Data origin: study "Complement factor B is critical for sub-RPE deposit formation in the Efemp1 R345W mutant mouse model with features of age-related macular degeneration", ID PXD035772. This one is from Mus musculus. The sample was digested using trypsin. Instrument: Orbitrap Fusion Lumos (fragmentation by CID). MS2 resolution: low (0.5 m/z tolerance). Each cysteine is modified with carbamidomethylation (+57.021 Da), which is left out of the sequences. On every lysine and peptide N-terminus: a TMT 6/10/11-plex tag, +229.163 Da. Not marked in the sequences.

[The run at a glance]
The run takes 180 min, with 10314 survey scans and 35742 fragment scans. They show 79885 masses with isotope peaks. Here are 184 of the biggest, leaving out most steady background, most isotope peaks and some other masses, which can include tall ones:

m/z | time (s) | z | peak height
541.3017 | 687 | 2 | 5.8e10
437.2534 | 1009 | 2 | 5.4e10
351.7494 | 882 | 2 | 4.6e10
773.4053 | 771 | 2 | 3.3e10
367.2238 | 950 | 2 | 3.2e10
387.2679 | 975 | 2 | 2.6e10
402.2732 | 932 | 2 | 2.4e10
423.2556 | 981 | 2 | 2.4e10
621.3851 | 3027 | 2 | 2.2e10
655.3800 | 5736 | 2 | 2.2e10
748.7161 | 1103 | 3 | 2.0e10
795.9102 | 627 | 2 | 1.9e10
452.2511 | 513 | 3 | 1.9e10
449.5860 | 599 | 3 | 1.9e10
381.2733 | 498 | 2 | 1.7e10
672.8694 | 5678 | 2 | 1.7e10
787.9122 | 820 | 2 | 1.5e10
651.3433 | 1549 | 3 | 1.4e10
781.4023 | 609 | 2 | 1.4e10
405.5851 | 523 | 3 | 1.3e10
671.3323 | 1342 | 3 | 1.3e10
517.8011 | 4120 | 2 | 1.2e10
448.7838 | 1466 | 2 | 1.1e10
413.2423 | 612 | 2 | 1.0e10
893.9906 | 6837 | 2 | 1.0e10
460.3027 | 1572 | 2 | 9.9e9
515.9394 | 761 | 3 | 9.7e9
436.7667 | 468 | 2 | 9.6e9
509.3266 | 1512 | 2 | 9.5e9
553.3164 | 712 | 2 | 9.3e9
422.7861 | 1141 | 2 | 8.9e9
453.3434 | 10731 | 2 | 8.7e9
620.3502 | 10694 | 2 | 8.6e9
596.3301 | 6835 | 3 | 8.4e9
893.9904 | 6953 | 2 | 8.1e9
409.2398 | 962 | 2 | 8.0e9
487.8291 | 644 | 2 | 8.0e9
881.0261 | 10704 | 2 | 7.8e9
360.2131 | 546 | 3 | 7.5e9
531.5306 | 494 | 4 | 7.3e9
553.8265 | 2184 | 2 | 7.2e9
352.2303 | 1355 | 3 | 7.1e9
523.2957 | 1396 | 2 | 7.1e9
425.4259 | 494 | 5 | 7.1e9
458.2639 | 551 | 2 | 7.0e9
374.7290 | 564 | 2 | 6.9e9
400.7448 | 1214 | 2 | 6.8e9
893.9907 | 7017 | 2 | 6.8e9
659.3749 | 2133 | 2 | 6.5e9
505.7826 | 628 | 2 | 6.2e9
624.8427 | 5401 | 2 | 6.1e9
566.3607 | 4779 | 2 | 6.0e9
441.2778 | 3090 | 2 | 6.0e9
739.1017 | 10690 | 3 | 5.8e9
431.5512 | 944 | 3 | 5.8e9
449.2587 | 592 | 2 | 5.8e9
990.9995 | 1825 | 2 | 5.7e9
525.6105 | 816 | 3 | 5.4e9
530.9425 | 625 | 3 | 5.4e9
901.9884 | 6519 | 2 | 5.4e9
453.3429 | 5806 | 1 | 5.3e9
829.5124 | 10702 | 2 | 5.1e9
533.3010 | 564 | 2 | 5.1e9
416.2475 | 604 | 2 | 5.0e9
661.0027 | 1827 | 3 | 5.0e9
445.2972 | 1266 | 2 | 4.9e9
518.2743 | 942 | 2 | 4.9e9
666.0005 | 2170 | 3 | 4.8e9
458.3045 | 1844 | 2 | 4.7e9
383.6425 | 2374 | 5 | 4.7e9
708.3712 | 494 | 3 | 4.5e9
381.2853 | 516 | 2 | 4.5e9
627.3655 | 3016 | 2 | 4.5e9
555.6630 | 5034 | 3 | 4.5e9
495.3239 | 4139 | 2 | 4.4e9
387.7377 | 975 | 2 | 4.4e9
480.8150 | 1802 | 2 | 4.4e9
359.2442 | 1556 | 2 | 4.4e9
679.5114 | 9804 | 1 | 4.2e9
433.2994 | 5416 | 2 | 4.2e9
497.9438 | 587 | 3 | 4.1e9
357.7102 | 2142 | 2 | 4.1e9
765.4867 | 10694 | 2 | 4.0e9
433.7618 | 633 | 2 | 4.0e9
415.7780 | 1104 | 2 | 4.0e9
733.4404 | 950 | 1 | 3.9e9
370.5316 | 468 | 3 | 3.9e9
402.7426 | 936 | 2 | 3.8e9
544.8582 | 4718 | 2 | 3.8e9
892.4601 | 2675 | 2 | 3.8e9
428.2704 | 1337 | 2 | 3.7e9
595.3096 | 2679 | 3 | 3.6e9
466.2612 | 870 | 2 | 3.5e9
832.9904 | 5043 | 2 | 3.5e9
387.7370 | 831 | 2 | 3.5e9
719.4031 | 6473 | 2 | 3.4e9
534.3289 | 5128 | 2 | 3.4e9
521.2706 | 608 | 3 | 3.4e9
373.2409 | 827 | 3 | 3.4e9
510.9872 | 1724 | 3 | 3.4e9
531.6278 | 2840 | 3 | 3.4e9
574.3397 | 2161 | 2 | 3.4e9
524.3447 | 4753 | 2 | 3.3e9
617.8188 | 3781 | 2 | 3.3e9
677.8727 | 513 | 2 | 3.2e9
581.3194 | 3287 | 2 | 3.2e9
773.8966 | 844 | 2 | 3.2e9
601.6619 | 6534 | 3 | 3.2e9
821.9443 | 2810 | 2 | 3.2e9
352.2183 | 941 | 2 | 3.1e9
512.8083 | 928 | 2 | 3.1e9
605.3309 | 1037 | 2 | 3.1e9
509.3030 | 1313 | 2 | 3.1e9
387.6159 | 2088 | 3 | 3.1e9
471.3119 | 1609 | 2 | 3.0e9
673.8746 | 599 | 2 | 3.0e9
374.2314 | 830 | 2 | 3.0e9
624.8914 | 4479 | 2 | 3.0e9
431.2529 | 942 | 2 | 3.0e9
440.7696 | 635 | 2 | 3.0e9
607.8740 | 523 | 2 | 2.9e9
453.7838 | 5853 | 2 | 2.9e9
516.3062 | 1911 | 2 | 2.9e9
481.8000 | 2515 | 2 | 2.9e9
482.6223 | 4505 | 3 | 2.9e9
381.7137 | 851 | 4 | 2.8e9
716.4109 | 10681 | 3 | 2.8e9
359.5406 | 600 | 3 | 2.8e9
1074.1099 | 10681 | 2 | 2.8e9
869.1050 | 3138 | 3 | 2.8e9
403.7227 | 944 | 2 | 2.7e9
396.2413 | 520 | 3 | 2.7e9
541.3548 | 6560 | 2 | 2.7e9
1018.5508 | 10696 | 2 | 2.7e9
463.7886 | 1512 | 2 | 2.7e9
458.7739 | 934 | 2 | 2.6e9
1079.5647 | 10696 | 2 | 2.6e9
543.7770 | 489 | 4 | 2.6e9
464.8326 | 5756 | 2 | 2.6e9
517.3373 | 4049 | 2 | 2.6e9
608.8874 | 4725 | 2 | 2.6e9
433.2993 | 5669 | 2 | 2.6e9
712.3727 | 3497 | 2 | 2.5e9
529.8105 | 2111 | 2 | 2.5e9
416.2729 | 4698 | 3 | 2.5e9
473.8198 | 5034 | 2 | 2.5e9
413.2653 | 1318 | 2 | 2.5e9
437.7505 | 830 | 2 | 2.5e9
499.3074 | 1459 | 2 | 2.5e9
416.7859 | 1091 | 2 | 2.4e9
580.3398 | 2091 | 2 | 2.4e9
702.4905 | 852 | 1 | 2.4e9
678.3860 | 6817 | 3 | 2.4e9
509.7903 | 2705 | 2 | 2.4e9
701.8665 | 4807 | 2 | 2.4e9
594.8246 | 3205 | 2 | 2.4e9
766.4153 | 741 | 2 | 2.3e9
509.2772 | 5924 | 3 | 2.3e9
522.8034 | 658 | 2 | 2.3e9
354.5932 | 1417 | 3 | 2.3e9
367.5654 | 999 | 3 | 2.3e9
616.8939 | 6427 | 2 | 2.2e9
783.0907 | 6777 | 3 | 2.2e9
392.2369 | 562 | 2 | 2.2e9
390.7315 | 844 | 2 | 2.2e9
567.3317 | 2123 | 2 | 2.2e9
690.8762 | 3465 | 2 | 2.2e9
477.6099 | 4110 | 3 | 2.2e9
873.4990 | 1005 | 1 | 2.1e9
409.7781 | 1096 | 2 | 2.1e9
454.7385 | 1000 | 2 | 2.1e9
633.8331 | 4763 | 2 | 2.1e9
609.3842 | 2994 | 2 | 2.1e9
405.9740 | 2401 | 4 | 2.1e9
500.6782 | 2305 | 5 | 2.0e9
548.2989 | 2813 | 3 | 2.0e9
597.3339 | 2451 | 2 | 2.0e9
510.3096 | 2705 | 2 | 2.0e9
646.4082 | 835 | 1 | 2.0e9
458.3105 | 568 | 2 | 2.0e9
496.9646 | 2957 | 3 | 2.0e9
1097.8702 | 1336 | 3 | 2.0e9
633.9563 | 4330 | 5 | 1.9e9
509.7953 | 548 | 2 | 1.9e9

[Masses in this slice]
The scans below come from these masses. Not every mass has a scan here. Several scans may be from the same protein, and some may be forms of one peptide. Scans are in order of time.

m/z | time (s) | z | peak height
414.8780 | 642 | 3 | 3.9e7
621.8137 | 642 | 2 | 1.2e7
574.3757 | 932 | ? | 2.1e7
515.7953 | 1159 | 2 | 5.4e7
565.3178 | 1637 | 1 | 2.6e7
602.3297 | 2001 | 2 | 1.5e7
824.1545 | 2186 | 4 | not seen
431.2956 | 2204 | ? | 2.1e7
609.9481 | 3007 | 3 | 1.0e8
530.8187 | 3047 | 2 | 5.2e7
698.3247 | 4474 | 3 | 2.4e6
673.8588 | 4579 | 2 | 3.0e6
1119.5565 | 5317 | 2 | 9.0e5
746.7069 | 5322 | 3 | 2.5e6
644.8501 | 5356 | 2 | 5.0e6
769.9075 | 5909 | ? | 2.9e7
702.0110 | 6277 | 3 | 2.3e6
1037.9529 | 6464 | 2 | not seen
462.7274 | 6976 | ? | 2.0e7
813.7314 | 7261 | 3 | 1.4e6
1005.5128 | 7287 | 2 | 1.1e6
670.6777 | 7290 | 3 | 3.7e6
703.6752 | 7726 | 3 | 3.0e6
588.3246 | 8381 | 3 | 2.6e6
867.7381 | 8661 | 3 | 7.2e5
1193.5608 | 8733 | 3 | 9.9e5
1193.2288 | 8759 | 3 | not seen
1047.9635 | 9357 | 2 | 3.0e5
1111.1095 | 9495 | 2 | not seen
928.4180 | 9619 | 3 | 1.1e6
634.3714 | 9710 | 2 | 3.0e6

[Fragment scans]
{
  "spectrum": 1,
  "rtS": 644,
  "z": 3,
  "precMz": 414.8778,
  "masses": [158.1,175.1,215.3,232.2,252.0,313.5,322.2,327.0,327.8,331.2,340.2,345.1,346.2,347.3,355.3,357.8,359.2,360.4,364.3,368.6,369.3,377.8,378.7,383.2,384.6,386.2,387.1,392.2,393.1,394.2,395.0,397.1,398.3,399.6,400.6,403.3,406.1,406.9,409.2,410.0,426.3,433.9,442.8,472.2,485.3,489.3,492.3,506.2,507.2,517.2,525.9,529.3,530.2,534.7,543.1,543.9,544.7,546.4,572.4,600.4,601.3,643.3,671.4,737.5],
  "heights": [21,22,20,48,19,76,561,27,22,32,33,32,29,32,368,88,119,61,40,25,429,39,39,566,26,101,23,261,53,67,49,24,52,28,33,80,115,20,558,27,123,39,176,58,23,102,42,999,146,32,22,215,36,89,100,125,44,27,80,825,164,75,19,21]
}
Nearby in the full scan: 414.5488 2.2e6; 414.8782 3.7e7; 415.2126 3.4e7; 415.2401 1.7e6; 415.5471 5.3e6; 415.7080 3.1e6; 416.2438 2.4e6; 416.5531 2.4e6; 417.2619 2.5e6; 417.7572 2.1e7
Possible identities:
#1 EIGAHNCGR	0.99
Protein: Fibrillin-1 (Fbn1, Q61554)
Identified fragments:
m/z 158.1: y1-17
m/z 175.1: y1
m/z 232.2: y2
m/z 322.2: y5^2+
m/z 331.2: a1
m/z 357.8: y6^2+
m/z 359.2: b1
m/z 369.3: b5^2+
m/z 386.2: y7^2+
m/z 392.2: y3
m/z 393.1: y3 M+1
m/z 409.2: p-18^3+
m/z 426.3: b6^2+
m/z 442.8: y8^2+
m/z 472.2: b2
m/z 489.3: y4-17
m/z 506.2: y4 or b7^2+
m/z 529.3: b3
m/z 530.2: b3 M+1
m/z 534.7: b8^2+
m/z 600.4: b4
m/z 601.3: b4 M+1
m/z 643.3: y5
m/z 737.5: b5

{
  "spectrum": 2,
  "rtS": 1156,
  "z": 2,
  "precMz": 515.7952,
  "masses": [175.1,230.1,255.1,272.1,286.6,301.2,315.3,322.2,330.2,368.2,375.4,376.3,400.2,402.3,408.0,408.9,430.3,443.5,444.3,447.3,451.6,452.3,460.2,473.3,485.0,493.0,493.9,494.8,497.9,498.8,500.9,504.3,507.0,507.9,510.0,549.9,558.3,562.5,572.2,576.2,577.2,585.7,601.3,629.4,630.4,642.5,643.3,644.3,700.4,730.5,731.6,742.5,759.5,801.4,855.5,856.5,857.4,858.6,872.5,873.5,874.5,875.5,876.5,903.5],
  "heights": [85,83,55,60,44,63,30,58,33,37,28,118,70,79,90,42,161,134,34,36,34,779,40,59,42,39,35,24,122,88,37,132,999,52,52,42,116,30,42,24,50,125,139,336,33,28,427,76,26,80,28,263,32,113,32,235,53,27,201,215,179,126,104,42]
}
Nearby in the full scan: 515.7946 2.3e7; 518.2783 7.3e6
Possible identities:
#1 AEQALNR	0.99
Protein: tRNA-dihydrouridine(47) synthase [NAD(P)(+)]-like (Dus3l, Q91XI1)
Identified fragments:
m/z 175.1: y1
m/z 301.2: b1
m/z 430.3: b2
m/z 473.3: y4
m/z 507.0: p-18^2+
m/z 558.3: b3
m/z 601.3: y5
m/z 629.4: b4
m/z 630.4: b4 M+1
m/z 730.5: y6
m/z 731.6: y6 M+1
m/z 742.5: b5
m/z 856.5: b6
m/z 857.4: b6 M+1

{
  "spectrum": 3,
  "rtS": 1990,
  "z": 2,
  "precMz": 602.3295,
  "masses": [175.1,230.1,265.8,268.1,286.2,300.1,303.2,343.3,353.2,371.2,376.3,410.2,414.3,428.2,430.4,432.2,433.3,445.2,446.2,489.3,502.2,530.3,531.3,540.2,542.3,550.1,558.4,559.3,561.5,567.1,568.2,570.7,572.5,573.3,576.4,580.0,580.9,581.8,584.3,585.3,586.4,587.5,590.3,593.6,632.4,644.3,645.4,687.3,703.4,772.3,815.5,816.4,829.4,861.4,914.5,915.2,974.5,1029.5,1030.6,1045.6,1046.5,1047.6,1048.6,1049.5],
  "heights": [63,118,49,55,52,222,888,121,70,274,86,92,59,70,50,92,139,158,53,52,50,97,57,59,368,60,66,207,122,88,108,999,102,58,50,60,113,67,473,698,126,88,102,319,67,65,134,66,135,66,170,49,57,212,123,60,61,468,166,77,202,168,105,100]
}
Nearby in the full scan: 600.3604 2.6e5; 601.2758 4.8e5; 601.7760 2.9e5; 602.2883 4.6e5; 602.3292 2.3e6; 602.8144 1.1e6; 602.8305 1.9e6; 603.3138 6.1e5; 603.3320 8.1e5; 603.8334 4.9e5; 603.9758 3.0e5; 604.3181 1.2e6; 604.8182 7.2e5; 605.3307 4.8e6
Possible identities:
#1 LSEQQVDR	0.85
Protein: Caspase recruitment domain-containing protein 19 (Card19, Q9D1I2)
Identified fragments:
m/z 175.1: y1
m/z 343.3: b1
m/z 371.2: y3-18
m/z 430.4: b2
m/z 559.3: b3
m/z 593.6: p-18^2+
m/z 645.4: y5
m/z 687.3: b4
m/z 815.5: b5
m/z 816.4: b5 M+1
m/z 861.4: y7
m/z 914.5: b6
m/z 1029.5: b7
m/z 1030.6: b7 M+1

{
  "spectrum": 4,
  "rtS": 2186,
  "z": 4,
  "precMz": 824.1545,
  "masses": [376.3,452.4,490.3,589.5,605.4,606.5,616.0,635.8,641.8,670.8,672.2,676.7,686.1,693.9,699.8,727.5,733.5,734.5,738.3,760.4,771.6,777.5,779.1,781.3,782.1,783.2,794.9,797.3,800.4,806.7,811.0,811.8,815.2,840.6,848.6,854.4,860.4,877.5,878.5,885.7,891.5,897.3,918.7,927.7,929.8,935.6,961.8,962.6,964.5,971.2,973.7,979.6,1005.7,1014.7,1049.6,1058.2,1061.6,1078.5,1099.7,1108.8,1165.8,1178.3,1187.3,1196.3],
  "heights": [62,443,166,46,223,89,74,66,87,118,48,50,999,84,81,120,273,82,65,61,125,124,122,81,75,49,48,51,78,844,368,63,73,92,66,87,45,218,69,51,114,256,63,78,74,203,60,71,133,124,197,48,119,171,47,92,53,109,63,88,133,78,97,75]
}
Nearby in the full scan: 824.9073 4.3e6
Possible identities:
#1 HARPPDPPTTAPPDSSSSSTNSGSQDNK	0.99
Protein: Cdc42-interacting protein 4 (Trip10, Q8CJ53)
Identified fragments:
m/z 376.3: y1
m/z 452.4: b6^2+
m/z 490.3: y2
m/z 605.4: y3
m/z 606.5: y3 M+1
m/z 686.1: b11^2+
m/z 733.5: y4
m/z 777.5: b21^3+
m/z 806.7: b22^3+
m/z 840.6: b14^2+
m/z 854.4: b24^3+
m/z 877.5: y6
m/z 878.5: y6 M+1
m/z 897.3: b25^3+
m/z 927.7: b16^2+
m/z 935.6: b26^3+
m/z 964.5: y7
m/z 971.2: b17^2+
m/z 973.7: b27^3+
m/z 1005.7: b18-18^2+
m/z 1014.7: b18^2+
m/z 1058.2: b19^2+
m/z 1061.6: y8-17
m/z 1078.5: y8
m/z 1108.8: b20^2+
m/z 1165.8: b21^2+

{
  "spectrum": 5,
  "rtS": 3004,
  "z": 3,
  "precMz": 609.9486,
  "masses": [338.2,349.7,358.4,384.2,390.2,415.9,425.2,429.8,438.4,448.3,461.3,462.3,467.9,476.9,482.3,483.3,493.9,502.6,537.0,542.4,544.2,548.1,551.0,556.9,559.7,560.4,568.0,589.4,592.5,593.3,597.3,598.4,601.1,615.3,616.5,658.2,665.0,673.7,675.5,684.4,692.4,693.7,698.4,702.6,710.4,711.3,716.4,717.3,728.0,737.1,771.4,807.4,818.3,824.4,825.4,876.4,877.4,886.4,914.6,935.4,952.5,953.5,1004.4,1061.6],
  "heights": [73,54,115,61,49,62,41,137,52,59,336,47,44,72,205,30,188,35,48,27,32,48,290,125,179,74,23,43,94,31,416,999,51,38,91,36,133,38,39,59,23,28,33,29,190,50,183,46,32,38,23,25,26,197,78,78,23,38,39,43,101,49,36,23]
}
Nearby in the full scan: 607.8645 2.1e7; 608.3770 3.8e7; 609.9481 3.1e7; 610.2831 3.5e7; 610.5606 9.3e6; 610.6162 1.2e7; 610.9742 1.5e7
Possible identities:
#1 CAPGTCQNLDGSYR	0.99
Protein: Fibrillin-1 (Fbn1, Q61554)
Identified fragments:
m/z 338.2: y2
m/z 390.2: b1
m/z 425.2: y3
m/z 461.3: b2
m/z 462.3: b2 M+1
m/z 476.9: y8^2+
m/z 482.3: y4
m/z 483.3: y4 M+1
m/z 493.9: b7-18^2+
m/z 551.0: b8-18^2+
m/z 556.9: y9^2+
m/z 559.7: b8^2+
m/z 597.3: y5
m/z 598.4: y10-18^2+
m/z 615.3: b4
m/z 616.5: b9^2+
m/z 665.0: b10-18^2+
m/z 684.4: y12^2+
m/z 692.4: y6-18
m/z 710.4: y6
m/z 711.3: y6 M+1
m/z 716.4: b5
m/z 717.3: b5 M+1
m/z 824.4: y7
m/z 825.4: y7 M+1
m/z 876.4: b6
m/z 877.4: b6 M+1
m/z 952.5: y8
m/z 953.5: y8 M+1
m/z 1004.4: b7

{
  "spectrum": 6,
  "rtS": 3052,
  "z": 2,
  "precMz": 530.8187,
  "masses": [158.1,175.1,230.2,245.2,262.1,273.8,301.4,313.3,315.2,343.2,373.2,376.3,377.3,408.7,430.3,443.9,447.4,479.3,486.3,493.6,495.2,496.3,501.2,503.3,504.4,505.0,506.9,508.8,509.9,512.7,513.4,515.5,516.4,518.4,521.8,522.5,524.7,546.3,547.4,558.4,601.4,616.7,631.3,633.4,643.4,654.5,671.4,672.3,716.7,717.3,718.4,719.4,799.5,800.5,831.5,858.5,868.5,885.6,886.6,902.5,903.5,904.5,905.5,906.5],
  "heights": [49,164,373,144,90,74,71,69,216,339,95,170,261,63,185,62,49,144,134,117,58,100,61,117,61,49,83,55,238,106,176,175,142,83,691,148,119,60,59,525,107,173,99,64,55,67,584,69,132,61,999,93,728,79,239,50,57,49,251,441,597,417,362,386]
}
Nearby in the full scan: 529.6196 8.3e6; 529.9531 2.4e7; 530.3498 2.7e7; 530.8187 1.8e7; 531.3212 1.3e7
Possible identities:
#1 LSQLQSR	0.99
Protein: Spectrin beta chain (Sptbn2, Q68FG2)
Identified fragments:
m/z 158.1: y1-17
m/z 175.1: y1
m/z 245.2: y2-17
m/z 262.1: y2
m/z 315.2: a1
m/z 343.2: b1
m/z 373.2: y3-17
m/z 430.3: b2
m/z 486.3: y4-17
m/z 503.3: y4
m/z 521.8: p-18^2+
m/z 558.4: b3
m/z 631.3: y5
m/z 643.4: a4
m/z 654.5: b4-17
m/z 671.4: b4
m/z 672.3: b4 M+1
m/z 718.4: y6
m/z 719.4: y6 M+1
m/z 799.5: b5
m/z 800.5: b5 M+1
m/z 858.5: a6
m/z 868.5: b6-18
m/z 886.6: b6

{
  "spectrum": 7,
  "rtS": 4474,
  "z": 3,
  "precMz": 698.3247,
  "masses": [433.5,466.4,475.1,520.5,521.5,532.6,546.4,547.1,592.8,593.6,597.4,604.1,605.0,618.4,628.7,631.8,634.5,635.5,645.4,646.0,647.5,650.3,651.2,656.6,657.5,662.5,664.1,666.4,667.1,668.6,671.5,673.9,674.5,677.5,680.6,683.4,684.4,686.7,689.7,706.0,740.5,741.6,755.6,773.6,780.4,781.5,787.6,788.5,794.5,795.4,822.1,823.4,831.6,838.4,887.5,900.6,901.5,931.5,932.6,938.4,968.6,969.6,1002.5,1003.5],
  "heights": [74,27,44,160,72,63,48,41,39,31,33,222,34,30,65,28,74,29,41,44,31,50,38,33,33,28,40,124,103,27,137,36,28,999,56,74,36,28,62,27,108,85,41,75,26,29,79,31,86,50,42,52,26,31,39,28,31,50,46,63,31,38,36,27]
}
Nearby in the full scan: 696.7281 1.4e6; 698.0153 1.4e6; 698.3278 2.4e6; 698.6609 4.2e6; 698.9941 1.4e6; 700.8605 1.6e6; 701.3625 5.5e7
Possible identities:
#1 GSFICHCDM(ox)GYSGK	0.99
Protein: Fibrillin-1 (Fbn1, Q61554)
Identified fragments:
m/z 433.5: y2
m/z 520.5: y3
m/z 604.1: b8^2+
m/z 634.5: b4
m/z 635.5: b4 M+1
m/z 666.4: y4-17
m/z 677.5: b9^2+
m/z 683.4: y4
m/z 684.4: y4 M+1
m/z 740.5: y5
m/z 794.5: b5
m/z 795.4: b5 M+1
m/z 887.5: y6
m/z 931.5: b6
m/z 1002.5: y7
m/z 1003.5: y7 M+1

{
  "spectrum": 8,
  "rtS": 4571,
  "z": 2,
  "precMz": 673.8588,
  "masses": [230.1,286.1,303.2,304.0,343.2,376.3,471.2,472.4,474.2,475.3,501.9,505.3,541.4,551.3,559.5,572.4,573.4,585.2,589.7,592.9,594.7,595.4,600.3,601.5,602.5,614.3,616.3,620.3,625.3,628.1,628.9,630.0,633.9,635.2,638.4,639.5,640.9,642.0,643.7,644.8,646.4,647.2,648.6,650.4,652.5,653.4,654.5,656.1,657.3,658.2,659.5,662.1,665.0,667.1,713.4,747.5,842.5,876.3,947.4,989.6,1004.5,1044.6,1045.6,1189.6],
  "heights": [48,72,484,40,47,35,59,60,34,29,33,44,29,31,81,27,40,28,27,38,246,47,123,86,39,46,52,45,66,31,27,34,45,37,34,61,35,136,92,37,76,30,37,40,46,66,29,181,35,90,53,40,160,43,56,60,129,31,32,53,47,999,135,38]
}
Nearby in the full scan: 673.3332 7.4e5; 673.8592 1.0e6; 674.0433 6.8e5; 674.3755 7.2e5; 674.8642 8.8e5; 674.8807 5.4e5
Possible identities:
#1 LQELESDQR	0.99
Protein: A-kinase anchor protein 9 (Akap9, Q70FJ1)
Identified fragments:
m/z 286.1: y2-17
m/z 303.2: y2
m/z 343.2: b1
m/z 471.2: b2
m/z 505.3: y4
m/z 572.4: a3
m/z 600.3: b3
m/z 616.3: y5-18
m/z 665.0: p-18^2+
m/z 713.4: b4
m/z 747.5: y6
m/z 842.5: b5
m/z 876.3: y7
m/z 1004.5: y8
m/z 1044.6: b7
m/z 1045.6: b7 M+1

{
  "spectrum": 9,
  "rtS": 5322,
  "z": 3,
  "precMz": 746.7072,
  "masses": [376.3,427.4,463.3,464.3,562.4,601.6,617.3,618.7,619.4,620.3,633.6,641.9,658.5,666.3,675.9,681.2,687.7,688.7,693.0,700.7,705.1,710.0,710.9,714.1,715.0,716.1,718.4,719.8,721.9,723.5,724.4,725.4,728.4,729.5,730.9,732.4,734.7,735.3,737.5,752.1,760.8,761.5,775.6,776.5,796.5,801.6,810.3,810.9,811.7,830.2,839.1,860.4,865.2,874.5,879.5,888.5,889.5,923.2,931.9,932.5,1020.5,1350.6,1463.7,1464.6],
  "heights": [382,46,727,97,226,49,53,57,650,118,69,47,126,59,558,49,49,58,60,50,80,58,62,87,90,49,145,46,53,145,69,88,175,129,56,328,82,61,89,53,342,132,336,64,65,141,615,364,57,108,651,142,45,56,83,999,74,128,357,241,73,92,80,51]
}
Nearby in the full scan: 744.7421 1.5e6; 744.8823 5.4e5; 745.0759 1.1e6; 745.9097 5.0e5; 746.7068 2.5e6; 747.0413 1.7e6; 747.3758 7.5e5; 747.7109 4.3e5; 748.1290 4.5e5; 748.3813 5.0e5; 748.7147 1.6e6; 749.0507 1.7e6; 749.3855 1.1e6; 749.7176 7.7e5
Possible identities:
#1 GDNGDTACSNEIGVGVSK	0.99
Protein: Fibrillin-1 (Fbn1, Q61554)
Identified fragments:
m/z 376.3: y1
m/z 463.3: y2
m/z 464.3: y2 M+1
m/z 562.4: y3
m/z 619.4: y4
m/z 620.3: y4 M+1
m/z 675.9: b11^2+
m/z 718.4: y5
m/z 723.5: b12-18^2+
m/z 725.4: y12^2+
m/z 732.4: b12^2+
m/z 760.8: b13^2+
m/z 775.6: y6
m/z 776.5: y6 M+1
m/z 801.6: b14-18^2+
m/z 810.3: b14^2+
m/z 839.1: b15^2+
m/z 860.4: b7
m/z 879.5: b16-18^2+
m/z 888.5: y7
m/z 889.5: y7 M+1
m/z 923.2: b17-18^2+
m/z 931.9: b17^2+
m/z 1020.5: b8
m/z 1350.6: b11
m/z 1463.7: b12
m/z 1464.6: b12 M+1

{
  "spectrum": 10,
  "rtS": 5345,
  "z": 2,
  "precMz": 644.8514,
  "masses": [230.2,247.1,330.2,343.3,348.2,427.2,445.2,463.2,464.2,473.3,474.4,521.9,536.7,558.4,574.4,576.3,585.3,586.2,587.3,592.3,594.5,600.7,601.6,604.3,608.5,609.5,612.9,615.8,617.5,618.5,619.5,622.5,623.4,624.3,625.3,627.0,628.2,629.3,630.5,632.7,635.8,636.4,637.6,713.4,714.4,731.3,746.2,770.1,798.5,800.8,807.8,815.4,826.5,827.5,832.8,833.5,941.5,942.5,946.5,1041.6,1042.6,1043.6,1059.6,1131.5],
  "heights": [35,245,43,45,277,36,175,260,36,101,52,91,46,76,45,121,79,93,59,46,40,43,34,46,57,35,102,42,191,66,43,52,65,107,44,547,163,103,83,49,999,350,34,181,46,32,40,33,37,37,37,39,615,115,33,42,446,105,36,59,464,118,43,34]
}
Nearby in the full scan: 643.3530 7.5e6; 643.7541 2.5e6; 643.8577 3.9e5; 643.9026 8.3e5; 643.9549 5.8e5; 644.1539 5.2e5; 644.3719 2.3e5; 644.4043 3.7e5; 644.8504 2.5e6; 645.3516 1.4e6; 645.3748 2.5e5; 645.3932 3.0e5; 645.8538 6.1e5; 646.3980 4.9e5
Possible identities: none found

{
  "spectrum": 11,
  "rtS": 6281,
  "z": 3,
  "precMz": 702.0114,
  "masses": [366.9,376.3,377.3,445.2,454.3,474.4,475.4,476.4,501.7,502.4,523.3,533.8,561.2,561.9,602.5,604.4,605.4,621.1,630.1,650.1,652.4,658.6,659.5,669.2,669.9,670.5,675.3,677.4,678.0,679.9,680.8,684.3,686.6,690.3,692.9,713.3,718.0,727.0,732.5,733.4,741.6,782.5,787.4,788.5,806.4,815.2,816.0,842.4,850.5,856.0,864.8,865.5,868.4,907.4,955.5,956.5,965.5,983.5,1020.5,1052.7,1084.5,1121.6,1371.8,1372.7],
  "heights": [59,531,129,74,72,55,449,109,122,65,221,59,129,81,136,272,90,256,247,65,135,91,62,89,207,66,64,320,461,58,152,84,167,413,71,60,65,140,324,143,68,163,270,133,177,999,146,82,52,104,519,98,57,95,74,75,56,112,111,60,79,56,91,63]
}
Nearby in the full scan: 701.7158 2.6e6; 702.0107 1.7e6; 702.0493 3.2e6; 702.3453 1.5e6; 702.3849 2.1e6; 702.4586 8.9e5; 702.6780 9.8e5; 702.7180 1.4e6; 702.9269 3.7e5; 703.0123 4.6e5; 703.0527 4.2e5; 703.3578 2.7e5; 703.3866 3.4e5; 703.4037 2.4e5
Possible identities:
#1 DTSCLTLTDDTEM(ox)K	0.99
Protein: Zinc finger CCCH domain-containing protein 11A (Zc3h11a, Q6NZF1)
Identified fragments:
m/z 376.3: y1
m/z 377.3: y1 M+1
m/z 501.7: b7-18^2+
m/z 523.3: y2
m/z 533.8: y7-18^2+
m/z 561.2: b8^2+
m/z 650.1: y9^2+
m/z 652.4: y3
m/z 675.3: b4-18
m/z 718.0: b11-18^2+
m/z 727.0: b11^2+
m/z 782.5: b12-18^2+
m/z 806.4: b5
m/z 850.5: y5-18
m/z 856.0: b13-18^2+
m/z 864.8: b13^2+
m/z 868.4: y5
m/z 907.4: b6
m/z 965.5: y6-18
m/z 983.5: y6
m/z 1020.5: b7
m/z 1084.5: y7
m/z 1121.6: b8

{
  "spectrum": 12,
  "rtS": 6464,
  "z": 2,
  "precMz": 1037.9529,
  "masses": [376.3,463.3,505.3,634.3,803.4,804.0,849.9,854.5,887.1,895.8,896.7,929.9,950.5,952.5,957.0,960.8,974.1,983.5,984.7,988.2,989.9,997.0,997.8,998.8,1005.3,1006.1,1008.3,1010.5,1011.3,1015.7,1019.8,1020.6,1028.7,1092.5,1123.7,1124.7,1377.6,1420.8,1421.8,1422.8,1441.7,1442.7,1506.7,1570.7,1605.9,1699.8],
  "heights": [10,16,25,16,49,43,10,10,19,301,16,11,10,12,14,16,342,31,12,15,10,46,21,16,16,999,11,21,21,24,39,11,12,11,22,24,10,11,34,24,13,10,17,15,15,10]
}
Possible identities:
#1 CDEGYESGFM(ox)MM(ox)K	0.40
#2 CDEGYESGFM(ox)M(ox)MK	0.40
#3 CDEGYESGFMM(ox)M(ox)K	0.10
Too few site-determining ions to place the modification firmly.
Protein: Fibrillin-1 (Fbn1, Q61554)
Identified fragments, assuming the first:
m/z 376.3: y1
m/z 505.3: b2
m/z 634.3: b3
m/z 983.5: b6
m/z 984.7: b6 M+1

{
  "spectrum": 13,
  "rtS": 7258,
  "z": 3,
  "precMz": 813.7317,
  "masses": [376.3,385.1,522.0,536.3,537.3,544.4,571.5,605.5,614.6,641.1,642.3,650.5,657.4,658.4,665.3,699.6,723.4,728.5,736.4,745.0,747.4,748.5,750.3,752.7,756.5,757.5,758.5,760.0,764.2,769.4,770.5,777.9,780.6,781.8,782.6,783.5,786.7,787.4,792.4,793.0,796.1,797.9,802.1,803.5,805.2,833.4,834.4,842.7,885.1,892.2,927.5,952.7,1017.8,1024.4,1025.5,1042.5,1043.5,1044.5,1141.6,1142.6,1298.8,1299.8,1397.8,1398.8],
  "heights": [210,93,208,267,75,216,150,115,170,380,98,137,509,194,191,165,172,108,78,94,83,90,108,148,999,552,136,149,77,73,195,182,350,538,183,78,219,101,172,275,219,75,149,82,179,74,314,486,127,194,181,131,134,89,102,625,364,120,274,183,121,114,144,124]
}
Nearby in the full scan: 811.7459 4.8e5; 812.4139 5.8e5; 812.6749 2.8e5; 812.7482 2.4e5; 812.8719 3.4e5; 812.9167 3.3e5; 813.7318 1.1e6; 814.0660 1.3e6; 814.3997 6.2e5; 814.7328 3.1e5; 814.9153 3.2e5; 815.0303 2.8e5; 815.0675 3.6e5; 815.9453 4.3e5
Possible identities:
#1 GSGIIVGPDDSAVDM(ox)DECK	0.99
Protein: Fibrillin-1 (Fbn1, Q61554)
Identified fragments:
m/z 376.3: y1
m/z 522.0: y6^2+
m/z 536.3: y2
m/z 537.3: y2 M+1
m/z 544.4: b4
m/z 605.5: b11-18^2+
m/z 614.6: b11^2+
m/z 641.1: b12-18^2+
m/z 650.5: y9^2+
m/z 657.4: b5
m/z 658.4: b5 M+1
m/z 665.3: y3
m/z 699.6: b13^2+
m/z 756.5: b6
m/z 757.5: b6 M+1
m/z 780.6: y4
m/z 833.4: y13-18^2+
m/z 842.7: y13^2+
m/z 892.2: y14^2+
m/z 927.5: y5
m/z 952.7: b17^2+
m/z 1025.5: b9
m/z 1042.5: y6
m/z 1043.5: y6 M+1
m/z 1141.6: y7
m/z 1142.6: y7 M+1
m/z 1298.8: b12
m/z 1299.8: b12 M+1
m/z 1397.8: b13
m/z 1398.8: b13 M+1

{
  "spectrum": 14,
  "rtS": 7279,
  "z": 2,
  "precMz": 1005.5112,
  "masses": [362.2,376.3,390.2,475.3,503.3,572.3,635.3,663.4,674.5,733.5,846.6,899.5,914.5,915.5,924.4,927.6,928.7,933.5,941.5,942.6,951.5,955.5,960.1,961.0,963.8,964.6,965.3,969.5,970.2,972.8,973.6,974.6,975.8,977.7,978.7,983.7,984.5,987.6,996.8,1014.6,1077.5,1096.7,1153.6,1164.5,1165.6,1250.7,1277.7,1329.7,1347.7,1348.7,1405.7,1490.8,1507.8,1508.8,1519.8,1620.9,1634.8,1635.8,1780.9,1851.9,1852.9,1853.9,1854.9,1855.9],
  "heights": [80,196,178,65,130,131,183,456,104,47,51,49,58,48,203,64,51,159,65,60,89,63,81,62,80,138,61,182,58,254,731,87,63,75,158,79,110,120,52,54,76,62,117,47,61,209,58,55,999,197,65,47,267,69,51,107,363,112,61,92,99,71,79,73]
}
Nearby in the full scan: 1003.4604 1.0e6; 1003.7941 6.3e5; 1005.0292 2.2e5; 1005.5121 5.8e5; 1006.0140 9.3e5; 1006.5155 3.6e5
Possible identities:
#1 CICPPGYSLQNDK	0.99
Protein: Fibrillin-1 (Fbn1, Q61554)
Identified fragments:
m/z 362.2: a1
m/z 376.3: y1
m/z 390.2: b1
m/z 475.3: a2
m/z 503.3: b2
m/z 635.3: a3
m/z 663.4: b3
m/z 674.5: y10^2+
m/z 733.5: y4
m/z 846.6: y5
m/z 914.5: b6
m/z 933.5: y6
m/z 1077.5: b7
m/z 1096.7: y7
m/z 1153.6: y8
m/z 1164.5: b8
m/z 1250.7: y9
m/z 1277.7: b9
m/z 1329.7: y10-18
m/z 1347.7: y10
m/z 1348.7: y10 M+1
m/z 1405.7: b10
m/z 1490.8: y11-17
m/z 1507.8: y11
m/z 1508.8: y11 M+1
m/z 1519.8: b11
m/z 1620.9: y12
m/z 1634.8: b12
m/z 1635.8: b12 M+1

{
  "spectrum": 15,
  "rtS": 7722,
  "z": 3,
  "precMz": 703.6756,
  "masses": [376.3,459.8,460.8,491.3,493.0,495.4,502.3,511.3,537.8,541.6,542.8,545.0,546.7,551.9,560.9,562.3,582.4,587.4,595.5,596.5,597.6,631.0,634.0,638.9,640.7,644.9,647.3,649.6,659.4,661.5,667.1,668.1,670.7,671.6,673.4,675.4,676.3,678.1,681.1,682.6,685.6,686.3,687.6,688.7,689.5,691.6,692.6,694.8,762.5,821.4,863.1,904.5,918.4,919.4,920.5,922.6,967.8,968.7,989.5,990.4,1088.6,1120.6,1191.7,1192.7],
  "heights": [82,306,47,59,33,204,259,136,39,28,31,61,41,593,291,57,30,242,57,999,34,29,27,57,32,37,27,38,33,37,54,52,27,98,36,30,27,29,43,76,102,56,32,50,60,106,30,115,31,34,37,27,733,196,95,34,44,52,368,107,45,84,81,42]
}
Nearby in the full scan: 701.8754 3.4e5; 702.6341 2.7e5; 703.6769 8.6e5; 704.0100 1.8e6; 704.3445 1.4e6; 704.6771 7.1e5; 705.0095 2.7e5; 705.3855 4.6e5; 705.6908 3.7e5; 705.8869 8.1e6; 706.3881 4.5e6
Possible identities:
#1 CW(kyn)SPGVTVAPEM(ox)CPIR	0.55
#2 CW(kyn)SPGVTVAP(ox)EMCPIR	0.30
Too few site-determining ions to place the modification firmly.
Protein: Fibrillin-1 (Fbn1, Q61554)
Identified fragments, assuming the first:
m/z 459.8: y7^2+
m/z 495.4: y8^2+
m/z 511.3: b7^2+
m/z 551.9: b8-18^2+
m/z 560.9: b8^2+
m/z 562.3: b2-18
m/z 587.4: b9-18^2+
m/z 596.5: b9^2+
m/z 673.4: y12^2+
m/z 918.4: y7
m/z 919.4: y7 M+1
m/z 989.5: y8
m/z 990.4: y8 M+1
m/z 1088.6: y9
m/z 1120.6: b8
m/z 1191.7: b9
m/z 1192.7: b9 M+1

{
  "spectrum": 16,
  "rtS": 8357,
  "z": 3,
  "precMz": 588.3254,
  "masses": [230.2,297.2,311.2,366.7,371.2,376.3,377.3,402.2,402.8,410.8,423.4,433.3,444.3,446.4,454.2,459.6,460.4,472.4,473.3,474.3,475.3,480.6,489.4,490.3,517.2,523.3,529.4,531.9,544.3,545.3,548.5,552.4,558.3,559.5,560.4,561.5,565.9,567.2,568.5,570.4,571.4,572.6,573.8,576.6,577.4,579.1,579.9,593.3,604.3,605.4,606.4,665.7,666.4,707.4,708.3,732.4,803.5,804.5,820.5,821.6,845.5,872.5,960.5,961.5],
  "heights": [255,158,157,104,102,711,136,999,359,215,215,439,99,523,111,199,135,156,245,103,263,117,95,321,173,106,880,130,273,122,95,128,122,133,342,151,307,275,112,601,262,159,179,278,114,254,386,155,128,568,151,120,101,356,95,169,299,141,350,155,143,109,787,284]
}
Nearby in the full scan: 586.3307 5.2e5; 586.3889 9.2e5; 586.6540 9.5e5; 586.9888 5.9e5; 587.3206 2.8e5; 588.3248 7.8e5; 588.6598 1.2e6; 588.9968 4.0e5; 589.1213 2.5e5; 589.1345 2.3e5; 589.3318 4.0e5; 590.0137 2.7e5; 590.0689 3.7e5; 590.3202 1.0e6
Possible identities:
#1 TICQLDPICGK	0.99
Protein: Fibrillin-1 (Fbn1, Q61554)
Identified fragments:
m/z 376.3: y1
m/z 377.3: y1 M+1
m/z 402.2: y5^2+
m/z 423.4: b5^2+
m/z 433.3: y2
m/z 444.3: b2
m/z 459.6: y6^2+
m/z 529.4: b7^2+
m/z 593.3: y3
m/z 604.3: b3
m/z 732.4: b4
m/z 803.5: y5
m/z 804.5: y5 M+1
m/z 845.5: b5
m/z 960.5: b6
m/z 961.5: b6 M+1

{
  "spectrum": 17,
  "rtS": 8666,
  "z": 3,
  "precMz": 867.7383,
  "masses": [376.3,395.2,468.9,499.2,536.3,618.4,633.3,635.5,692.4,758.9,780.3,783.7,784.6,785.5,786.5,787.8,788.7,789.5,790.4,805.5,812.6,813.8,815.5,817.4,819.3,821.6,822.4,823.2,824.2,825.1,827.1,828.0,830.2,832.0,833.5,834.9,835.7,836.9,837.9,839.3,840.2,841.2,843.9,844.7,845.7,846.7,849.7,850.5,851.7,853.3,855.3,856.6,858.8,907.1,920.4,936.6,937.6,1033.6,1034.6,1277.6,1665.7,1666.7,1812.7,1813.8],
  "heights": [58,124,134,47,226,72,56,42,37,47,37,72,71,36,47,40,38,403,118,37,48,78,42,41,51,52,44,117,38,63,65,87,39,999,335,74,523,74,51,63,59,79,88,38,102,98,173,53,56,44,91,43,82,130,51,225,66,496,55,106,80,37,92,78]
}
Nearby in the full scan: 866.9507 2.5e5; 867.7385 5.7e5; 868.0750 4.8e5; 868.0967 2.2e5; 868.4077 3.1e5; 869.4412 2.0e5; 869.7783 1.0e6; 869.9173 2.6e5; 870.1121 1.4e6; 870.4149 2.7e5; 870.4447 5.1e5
Possible identities:
#1 GTQCEDIN(deam)ECEVFPGVCK	0.65
#2 GTQ(deam)CEDINECEVFPGVCK	0.05
Too few site-determining ions to place the modification firmly.
Protein: Fibrillin-1 (Fbn1, Q61554), if the peptide is right
Identified fragments, assuming the first:
m/z 376.3: y1
m/z 395.2: y5^2+
m/z 468.9: y6^2+
m/z 499.2: b3-17
m/z 536.3: y2
m/z 618.4: y3-17
m/z 635.5: y3
m/z 692.4: y4
m/z 789.5: y5
m/z 790.4: y5 M+1
m/z 805.5: b5
m/z 833.5: b12^2+
m/z 907.1: b13^2+
m/z 920.4: b6
m/z 936.6: y6
m/z 937.6: y6 M+1
m/z 1033.6: b16^2+
m/z 1277.6: b9
m/z 1665.7: b12
m/z 1666.7: b12 M+1
m/z 1812.7: b13
m/z 1813.8: b13 M+1

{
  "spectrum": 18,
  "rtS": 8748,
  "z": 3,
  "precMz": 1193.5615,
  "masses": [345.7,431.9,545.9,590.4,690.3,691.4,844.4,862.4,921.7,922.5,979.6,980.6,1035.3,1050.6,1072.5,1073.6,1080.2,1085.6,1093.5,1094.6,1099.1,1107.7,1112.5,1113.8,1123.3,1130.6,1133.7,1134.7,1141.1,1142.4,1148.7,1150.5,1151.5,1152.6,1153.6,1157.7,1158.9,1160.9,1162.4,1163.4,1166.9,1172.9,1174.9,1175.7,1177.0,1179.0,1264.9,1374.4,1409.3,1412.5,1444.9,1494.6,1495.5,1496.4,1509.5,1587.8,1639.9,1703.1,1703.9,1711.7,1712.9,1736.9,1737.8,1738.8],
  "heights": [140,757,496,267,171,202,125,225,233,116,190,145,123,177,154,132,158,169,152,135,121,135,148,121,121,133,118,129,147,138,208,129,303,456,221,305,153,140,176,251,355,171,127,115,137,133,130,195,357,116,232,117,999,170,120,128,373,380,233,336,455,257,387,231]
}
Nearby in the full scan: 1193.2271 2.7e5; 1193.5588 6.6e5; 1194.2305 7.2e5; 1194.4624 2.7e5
Possible identities:
#1 ASSDTAAGCTPCTGGLPANIQLDIDGDRETER isolated at M+1	0.85
Protein: Ras GTPase-activating protein 3 (Rasa3, Q60790)
Identified fragments:
m/z 345.7: y5^2+
m/z 431.9: y7^2+
m/z 545.9: y9^2+
m/z 590.4: b4
m/z 690.3: y5
m/z 691.4: b5
m/z 844.4: y7-18
m/z 862.4: y7
m/z 921.7: y16^2+
m/z 1035.3: y19^2+ or y29^3+
m/z 1050.6: b9
m/z 1072.5: y9-18
m/z 1073.6: y9-18 M+1
m/z 1085.6: y20^2+
m/z 1093.5: y31^3+
m/z 1130.6: b21^2+
m/z 1151.5: b10
m/z 1264.9: y23^2+
m/z 1444.9: b27^2+
m/z 1736.9: b16

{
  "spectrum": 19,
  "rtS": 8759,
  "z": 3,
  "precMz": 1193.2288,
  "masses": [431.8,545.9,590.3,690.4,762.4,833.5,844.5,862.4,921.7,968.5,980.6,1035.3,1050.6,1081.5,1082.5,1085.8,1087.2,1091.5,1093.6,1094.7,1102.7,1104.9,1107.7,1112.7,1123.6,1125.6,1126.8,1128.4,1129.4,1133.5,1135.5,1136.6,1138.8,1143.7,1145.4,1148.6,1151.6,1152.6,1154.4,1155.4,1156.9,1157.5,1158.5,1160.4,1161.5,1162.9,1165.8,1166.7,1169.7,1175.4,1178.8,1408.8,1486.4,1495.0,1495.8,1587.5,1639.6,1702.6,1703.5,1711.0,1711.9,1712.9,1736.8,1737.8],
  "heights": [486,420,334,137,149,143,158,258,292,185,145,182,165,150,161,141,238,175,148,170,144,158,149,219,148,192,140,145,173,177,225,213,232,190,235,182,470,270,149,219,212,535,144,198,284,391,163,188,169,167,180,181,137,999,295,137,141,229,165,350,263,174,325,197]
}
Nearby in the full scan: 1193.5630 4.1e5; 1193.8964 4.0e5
Possible identities:
#1 ASSDTAAGCTPCTGGLPANIQLDIDGDRETER	0.90
Protein: Ras GTPase-activating protein 3 (Rasa3, Q60790)
Identified fragments:
m/z 431.8: y7^2+
m/z 545.9: y9^2+
m/z 590.3: b4
m/z 690.4: y5
m/z 762.4: b6
m/z 833.5: b7
m/z 844.5: y7-18
m/z 862.4: y7
m/z 921.7: y16^2+
m/z 1035.3: y19^2+ or y29^3+
m/z 1050.6: b9
m/z 1085.8: y20^2+
m/z 1093.6: y31^3+
m/z 1133.5: b10-18
m/z 1151.6: b10
m/z 1152.6: b10 M+1
m/z 1165.8: y21^2+
m/z 1408.8: y26^2+ or b12
m/z 1495.0: y28^2+
m/z 1587.5: b29^2+
m/z 1639.6: y31^2+
m/z 1702.6: b31^2+
m/z 1736.8: b16
m/z 1737.8: b16 M+1

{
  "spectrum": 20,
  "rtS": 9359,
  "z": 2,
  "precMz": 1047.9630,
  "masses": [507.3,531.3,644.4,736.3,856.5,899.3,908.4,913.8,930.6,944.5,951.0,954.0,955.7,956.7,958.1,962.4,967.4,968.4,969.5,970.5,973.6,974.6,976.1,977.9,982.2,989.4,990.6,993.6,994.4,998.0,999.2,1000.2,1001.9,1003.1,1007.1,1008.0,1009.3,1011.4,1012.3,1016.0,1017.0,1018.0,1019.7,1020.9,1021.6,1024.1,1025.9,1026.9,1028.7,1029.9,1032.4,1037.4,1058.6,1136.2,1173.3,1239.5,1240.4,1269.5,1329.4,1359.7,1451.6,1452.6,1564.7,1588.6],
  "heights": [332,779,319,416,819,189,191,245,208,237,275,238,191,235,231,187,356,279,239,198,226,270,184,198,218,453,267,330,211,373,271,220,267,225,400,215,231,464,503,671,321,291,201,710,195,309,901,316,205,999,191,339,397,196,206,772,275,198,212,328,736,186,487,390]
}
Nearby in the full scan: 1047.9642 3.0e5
Possible identities:
#1 WDLPDSDWDNDSSSAR	0.90
Protein: Spectrin beta chain (Sptbn2, Q68FG2)
Identified fragments:
m/z 507.3: y5
m/z 531.3: b2
m/z 644.4: b3
m/z 736.3: y7
m/z 856.5: b5
m/z 1037.4: y9
m/z 1058.6: b7
m/z 1239.5: y11
m/z 1240.4: y11 M+1
m/z 1359.7: b9
m/z 1451.6: y13
m/z 1452.6: y13 M+1
m/z 1564.7: y14
m/z 1588.6: b11

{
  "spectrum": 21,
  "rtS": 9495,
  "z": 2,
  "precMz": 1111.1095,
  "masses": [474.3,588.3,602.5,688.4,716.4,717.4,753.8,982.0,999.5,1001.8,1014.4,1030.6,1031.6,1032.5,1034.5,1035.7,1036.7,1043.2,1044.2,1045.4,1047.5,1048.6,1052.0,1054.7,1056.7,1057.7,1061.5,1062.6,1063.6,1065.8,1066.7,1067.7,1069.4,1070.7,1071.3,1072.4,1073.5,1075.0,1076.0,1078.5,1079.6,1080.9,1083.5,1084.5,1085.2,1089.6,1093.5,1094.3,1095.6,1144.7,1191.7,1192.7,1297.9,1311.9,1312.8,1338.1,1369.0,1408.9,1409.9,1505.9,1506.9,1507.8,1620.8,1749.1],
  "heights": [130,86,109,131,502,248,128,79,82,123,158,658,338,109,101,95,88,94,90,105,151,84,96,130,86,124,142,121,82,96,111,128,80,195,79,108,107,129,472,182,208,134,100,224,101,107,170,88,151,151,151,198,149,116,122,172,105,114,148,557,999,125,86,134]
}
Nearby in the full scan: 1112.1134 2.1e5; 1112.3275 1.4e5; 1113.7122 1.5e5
Possible identities:
#1 EDGGQPPPALPSEDLLK	0.99
Protein: A-kinase anchor protein 9 (Akap9, Q70FJ1)
Identified fragments:
m/z 474.3: b2
m/z 588.3: b4
m/z 602.5: y3
m/z 688.4: a5
m/z 716.4: b5
m/z 1030.6: y7
m/z 1031.6: y7 M+1
m/z 1061.5: b9-17
m/z 1062.6: b9-17 M+1
m/z 1078.5: b9
m/z 1191.7: b10
m/z 1311.9: y10
m/z 1408.9: y11
m/z 1505.9: y12

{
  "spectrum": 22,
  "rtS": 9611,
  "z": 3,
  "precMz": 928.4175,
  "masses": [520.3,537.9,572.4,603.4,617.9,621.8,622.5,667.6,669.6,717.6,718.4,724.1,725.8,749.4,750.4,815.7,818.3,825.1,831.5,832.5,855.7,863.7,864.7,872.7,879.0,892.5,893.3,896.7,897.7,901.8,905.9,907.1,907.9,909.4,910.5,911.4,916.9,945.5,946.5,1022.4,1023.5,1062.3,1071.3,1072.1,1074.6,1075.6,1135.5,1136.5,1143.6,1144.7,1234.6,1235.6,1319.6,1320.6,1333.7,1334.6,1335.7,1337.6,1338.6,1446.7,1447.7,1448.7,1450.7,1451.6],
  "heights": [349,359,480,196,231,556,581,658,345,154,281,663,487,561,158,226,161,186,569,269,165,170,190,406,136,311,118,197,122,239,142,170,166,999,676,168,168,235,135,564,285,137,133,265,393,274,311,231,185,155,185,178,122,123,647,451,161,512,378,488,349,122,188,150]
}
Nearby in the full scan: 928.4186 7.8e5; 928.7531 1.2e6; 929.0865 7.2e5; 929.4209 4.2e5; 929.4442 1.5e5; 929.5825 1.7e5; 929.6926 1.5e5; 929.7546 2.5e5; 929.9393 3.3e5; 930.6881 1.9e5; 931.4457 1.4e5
Possible identities:
#1 NCVDINECVLNSLLCDN(deam)GQCR	0.70
#2 NCVDINECVLN(deam)SLLCDNGQCR	0.25
Too few site-determining ions to place the modification firmly.
Protein: Fibrillin-1 (Fbn1, Q61554)
Identified fragments, assuming the first:
m/z 520.3: y4
m/z 603.4: b3
m/z 669.6: y11^2+
m/z 718.4: b4
m/z 724.1: b10^2+
m/z 725.8: y12^2+
m/z 831.5: b5
m/z 832.5: b5 M+1
m/z 855.7: y14^2+
m/z 945.5: b6
m/z 946.5: b6 M+1
m/z 1023.5: y8
m/z 1074.6: b7
m/z 1075.6: b7 M+1
m/z 1234.6: b8
m/z 1235.6: b8 M+1
m/z 1319.6: y11-18
m/z 1320.6: y11-17
m/z 1333.7: b9
m/z 1334.6: b9 M+1
m/z 1337.6: y11
m/z 1338.6: y11 M+1
m/z 1446.7: b10
m/z 1447.7: b10 M+1
m/z 1450.7: y12
m/z 1451.6: y12 M+1

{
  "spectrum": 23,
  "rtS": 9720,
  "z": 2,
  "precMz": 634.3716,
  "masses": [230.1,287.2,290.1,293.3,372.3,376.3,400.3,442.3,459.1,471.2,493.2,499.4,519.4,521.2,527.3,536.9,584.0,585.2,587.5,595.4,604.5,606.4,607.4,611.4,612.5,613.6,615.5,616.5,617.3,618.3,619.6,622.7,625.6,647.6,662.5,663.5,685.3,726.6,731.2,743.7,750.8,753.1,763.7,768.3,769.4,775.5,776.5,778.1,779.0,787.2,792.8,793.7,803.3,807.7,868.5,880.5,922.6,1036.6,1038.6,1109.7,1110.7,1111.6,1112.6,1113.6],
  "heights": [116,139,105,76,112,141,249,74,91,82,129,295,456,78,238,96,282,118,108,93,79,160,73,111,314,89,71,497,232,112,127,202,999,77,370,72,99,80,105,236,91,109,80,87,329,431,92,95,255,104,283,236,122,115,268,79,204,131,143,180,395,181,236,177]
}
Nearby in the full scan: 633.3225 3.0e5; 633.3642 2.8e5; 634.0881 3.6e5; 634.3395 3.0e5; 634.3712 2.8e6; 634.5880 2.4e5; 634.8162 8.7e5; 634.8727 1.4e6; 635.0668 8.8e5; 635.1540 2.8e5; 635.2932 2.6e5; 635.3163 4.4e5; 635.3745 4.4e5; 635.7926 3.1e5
Possible identities:
#1 GLVYIFNGR	0.99
Protein: Integrin alpha-V (Itgav, P43406)
Identified fragments:
m/z 287.2: b1
m/z 372.3: a2
m/z 400.3: b2
m/z 493.2: y4
m/z 499.4: b3
m/z 606.4: y5
m/z 607.4: y5 M+1
m/z 625.6: p-18^2+
m/z 662.5: b4
m/z 663.5: b4 M+1
m/z 769.4: y6
m/z 775.5: b5
m/z 776.5: b5 M+1
m/z 868.5: y7
m/z 922.6: b6
m/z 1036.6: b7

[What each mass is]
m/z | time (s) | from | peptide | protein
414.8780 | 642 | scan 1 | EIGAHNCGR | Fbn1
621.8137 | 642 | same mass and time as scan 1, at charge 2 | EIGAHNCGR | Fbn1
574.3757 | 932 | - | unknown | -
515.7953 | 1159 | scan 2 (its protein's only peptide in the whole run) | AEQALNR | Dus3l (rests on one peptide)
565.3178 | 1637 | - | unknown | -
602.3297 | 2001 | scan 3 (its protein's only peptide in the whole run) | LSEQQVDR | Card19 (rests on one peptide)
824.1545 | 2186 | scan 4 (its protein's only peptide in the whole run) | HARPPDPPTTAPPDSSSSSTNSGSQDNK | Trip10 (rests on one peptide)
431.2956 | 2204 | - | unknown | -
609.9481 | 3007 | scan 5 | CAPGTCQNLDGSYR | Fbn1
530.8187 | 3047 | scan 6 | LSQLQSR | Sptbn2
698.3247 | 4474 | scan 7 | GSFICHCDM(ox)GYSGK | Fbn1
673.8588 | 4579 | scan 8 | LQELESDQR | Akap9
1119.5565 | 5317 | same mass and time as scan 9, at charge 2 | GDNGDTACSNEIGVGVSK | Fbn1
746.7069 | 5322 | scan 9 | GDNGDTACSNEIGVGVSK | Fbn1
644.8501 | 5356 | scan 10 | unknown | -
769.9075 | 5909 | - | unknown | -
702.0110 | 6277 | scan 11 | DTSCLTLTDDTEM(ox)K | Zc3h11a
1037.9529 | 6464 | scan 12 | CDEGYESGFM(ox)MM(ox)K (site uncertain) | Fbn1
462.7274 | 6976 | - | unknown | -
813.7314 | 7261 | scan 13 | GSGIIVGPDDSAVDM(ox)DECK | Fbn1
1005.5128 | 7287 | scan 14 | CICPPGYSLQNDK | Fbn1
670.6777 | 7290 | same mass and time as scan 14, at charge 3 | CICPPGYSLQNDK | Fbn1
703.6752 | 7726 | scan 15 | CW(kyn)SPGVTVAPEM(ox)CPIR (site uncertain) | Fbn1
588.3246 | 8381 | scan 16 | TICQLDPICGK | Fbn1
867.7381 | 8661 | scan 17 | GTQCEDIN(deam)ECEVFPGVCK (uncertain) | Fbn1, if the peptide is right
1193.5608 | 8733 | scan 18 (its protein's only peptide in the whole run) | ASSDTAAGCTPCTGGLPANIQLDIDGDRETER isolated at M+1 | Rasa3 (rests on one peptide)
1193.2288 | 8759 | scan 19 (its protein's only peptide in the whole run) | ASSDTAAGCTPCTGGLPANIQLDIDGDRETER | Rasa3 (rests on one peptide)
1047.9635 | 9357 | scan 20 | WDLPDSDWDNDSSSAR | Sptbn2
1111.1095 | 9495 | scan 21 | EDGGQPPPALPSEDLLK | Akap9
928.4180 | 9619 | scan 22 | NCVDINECVLNSLLCDN(deam)GQCR (site uncertain) | Fbn1
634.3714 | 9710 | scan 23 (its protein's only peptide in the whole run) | GLVYIFNGR | Itgav (rests on one peptide)

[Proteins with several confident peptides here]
- Scans 1, 5, 7, 9, 12, 13, 14, 15, 16 and 22: 10 peptides of Fibrillin-1 (Fbn1, Q61554). These scans cover residues 365-380, 764-784, 890-900, 1099-1111, 1303-1316, 1329-1337, 1544-1561, 1986-2012 and 2116-2134 of its 2873 residues. Scan 17 may belong here too.
- Scans 6 and 20: 2 peptides of Spectrin beta chain (Sptbn2, Q68FG2). These scans cover residues 26-41 and 1988-1994 of its 2388 residues.
- Scans 8 and 21: 2 peptides of A-kinase anchor protein 9 (Akap9, Q70FJ1). These scans cover residues 1919-1927 and 3221-3237 of its 3797 residues.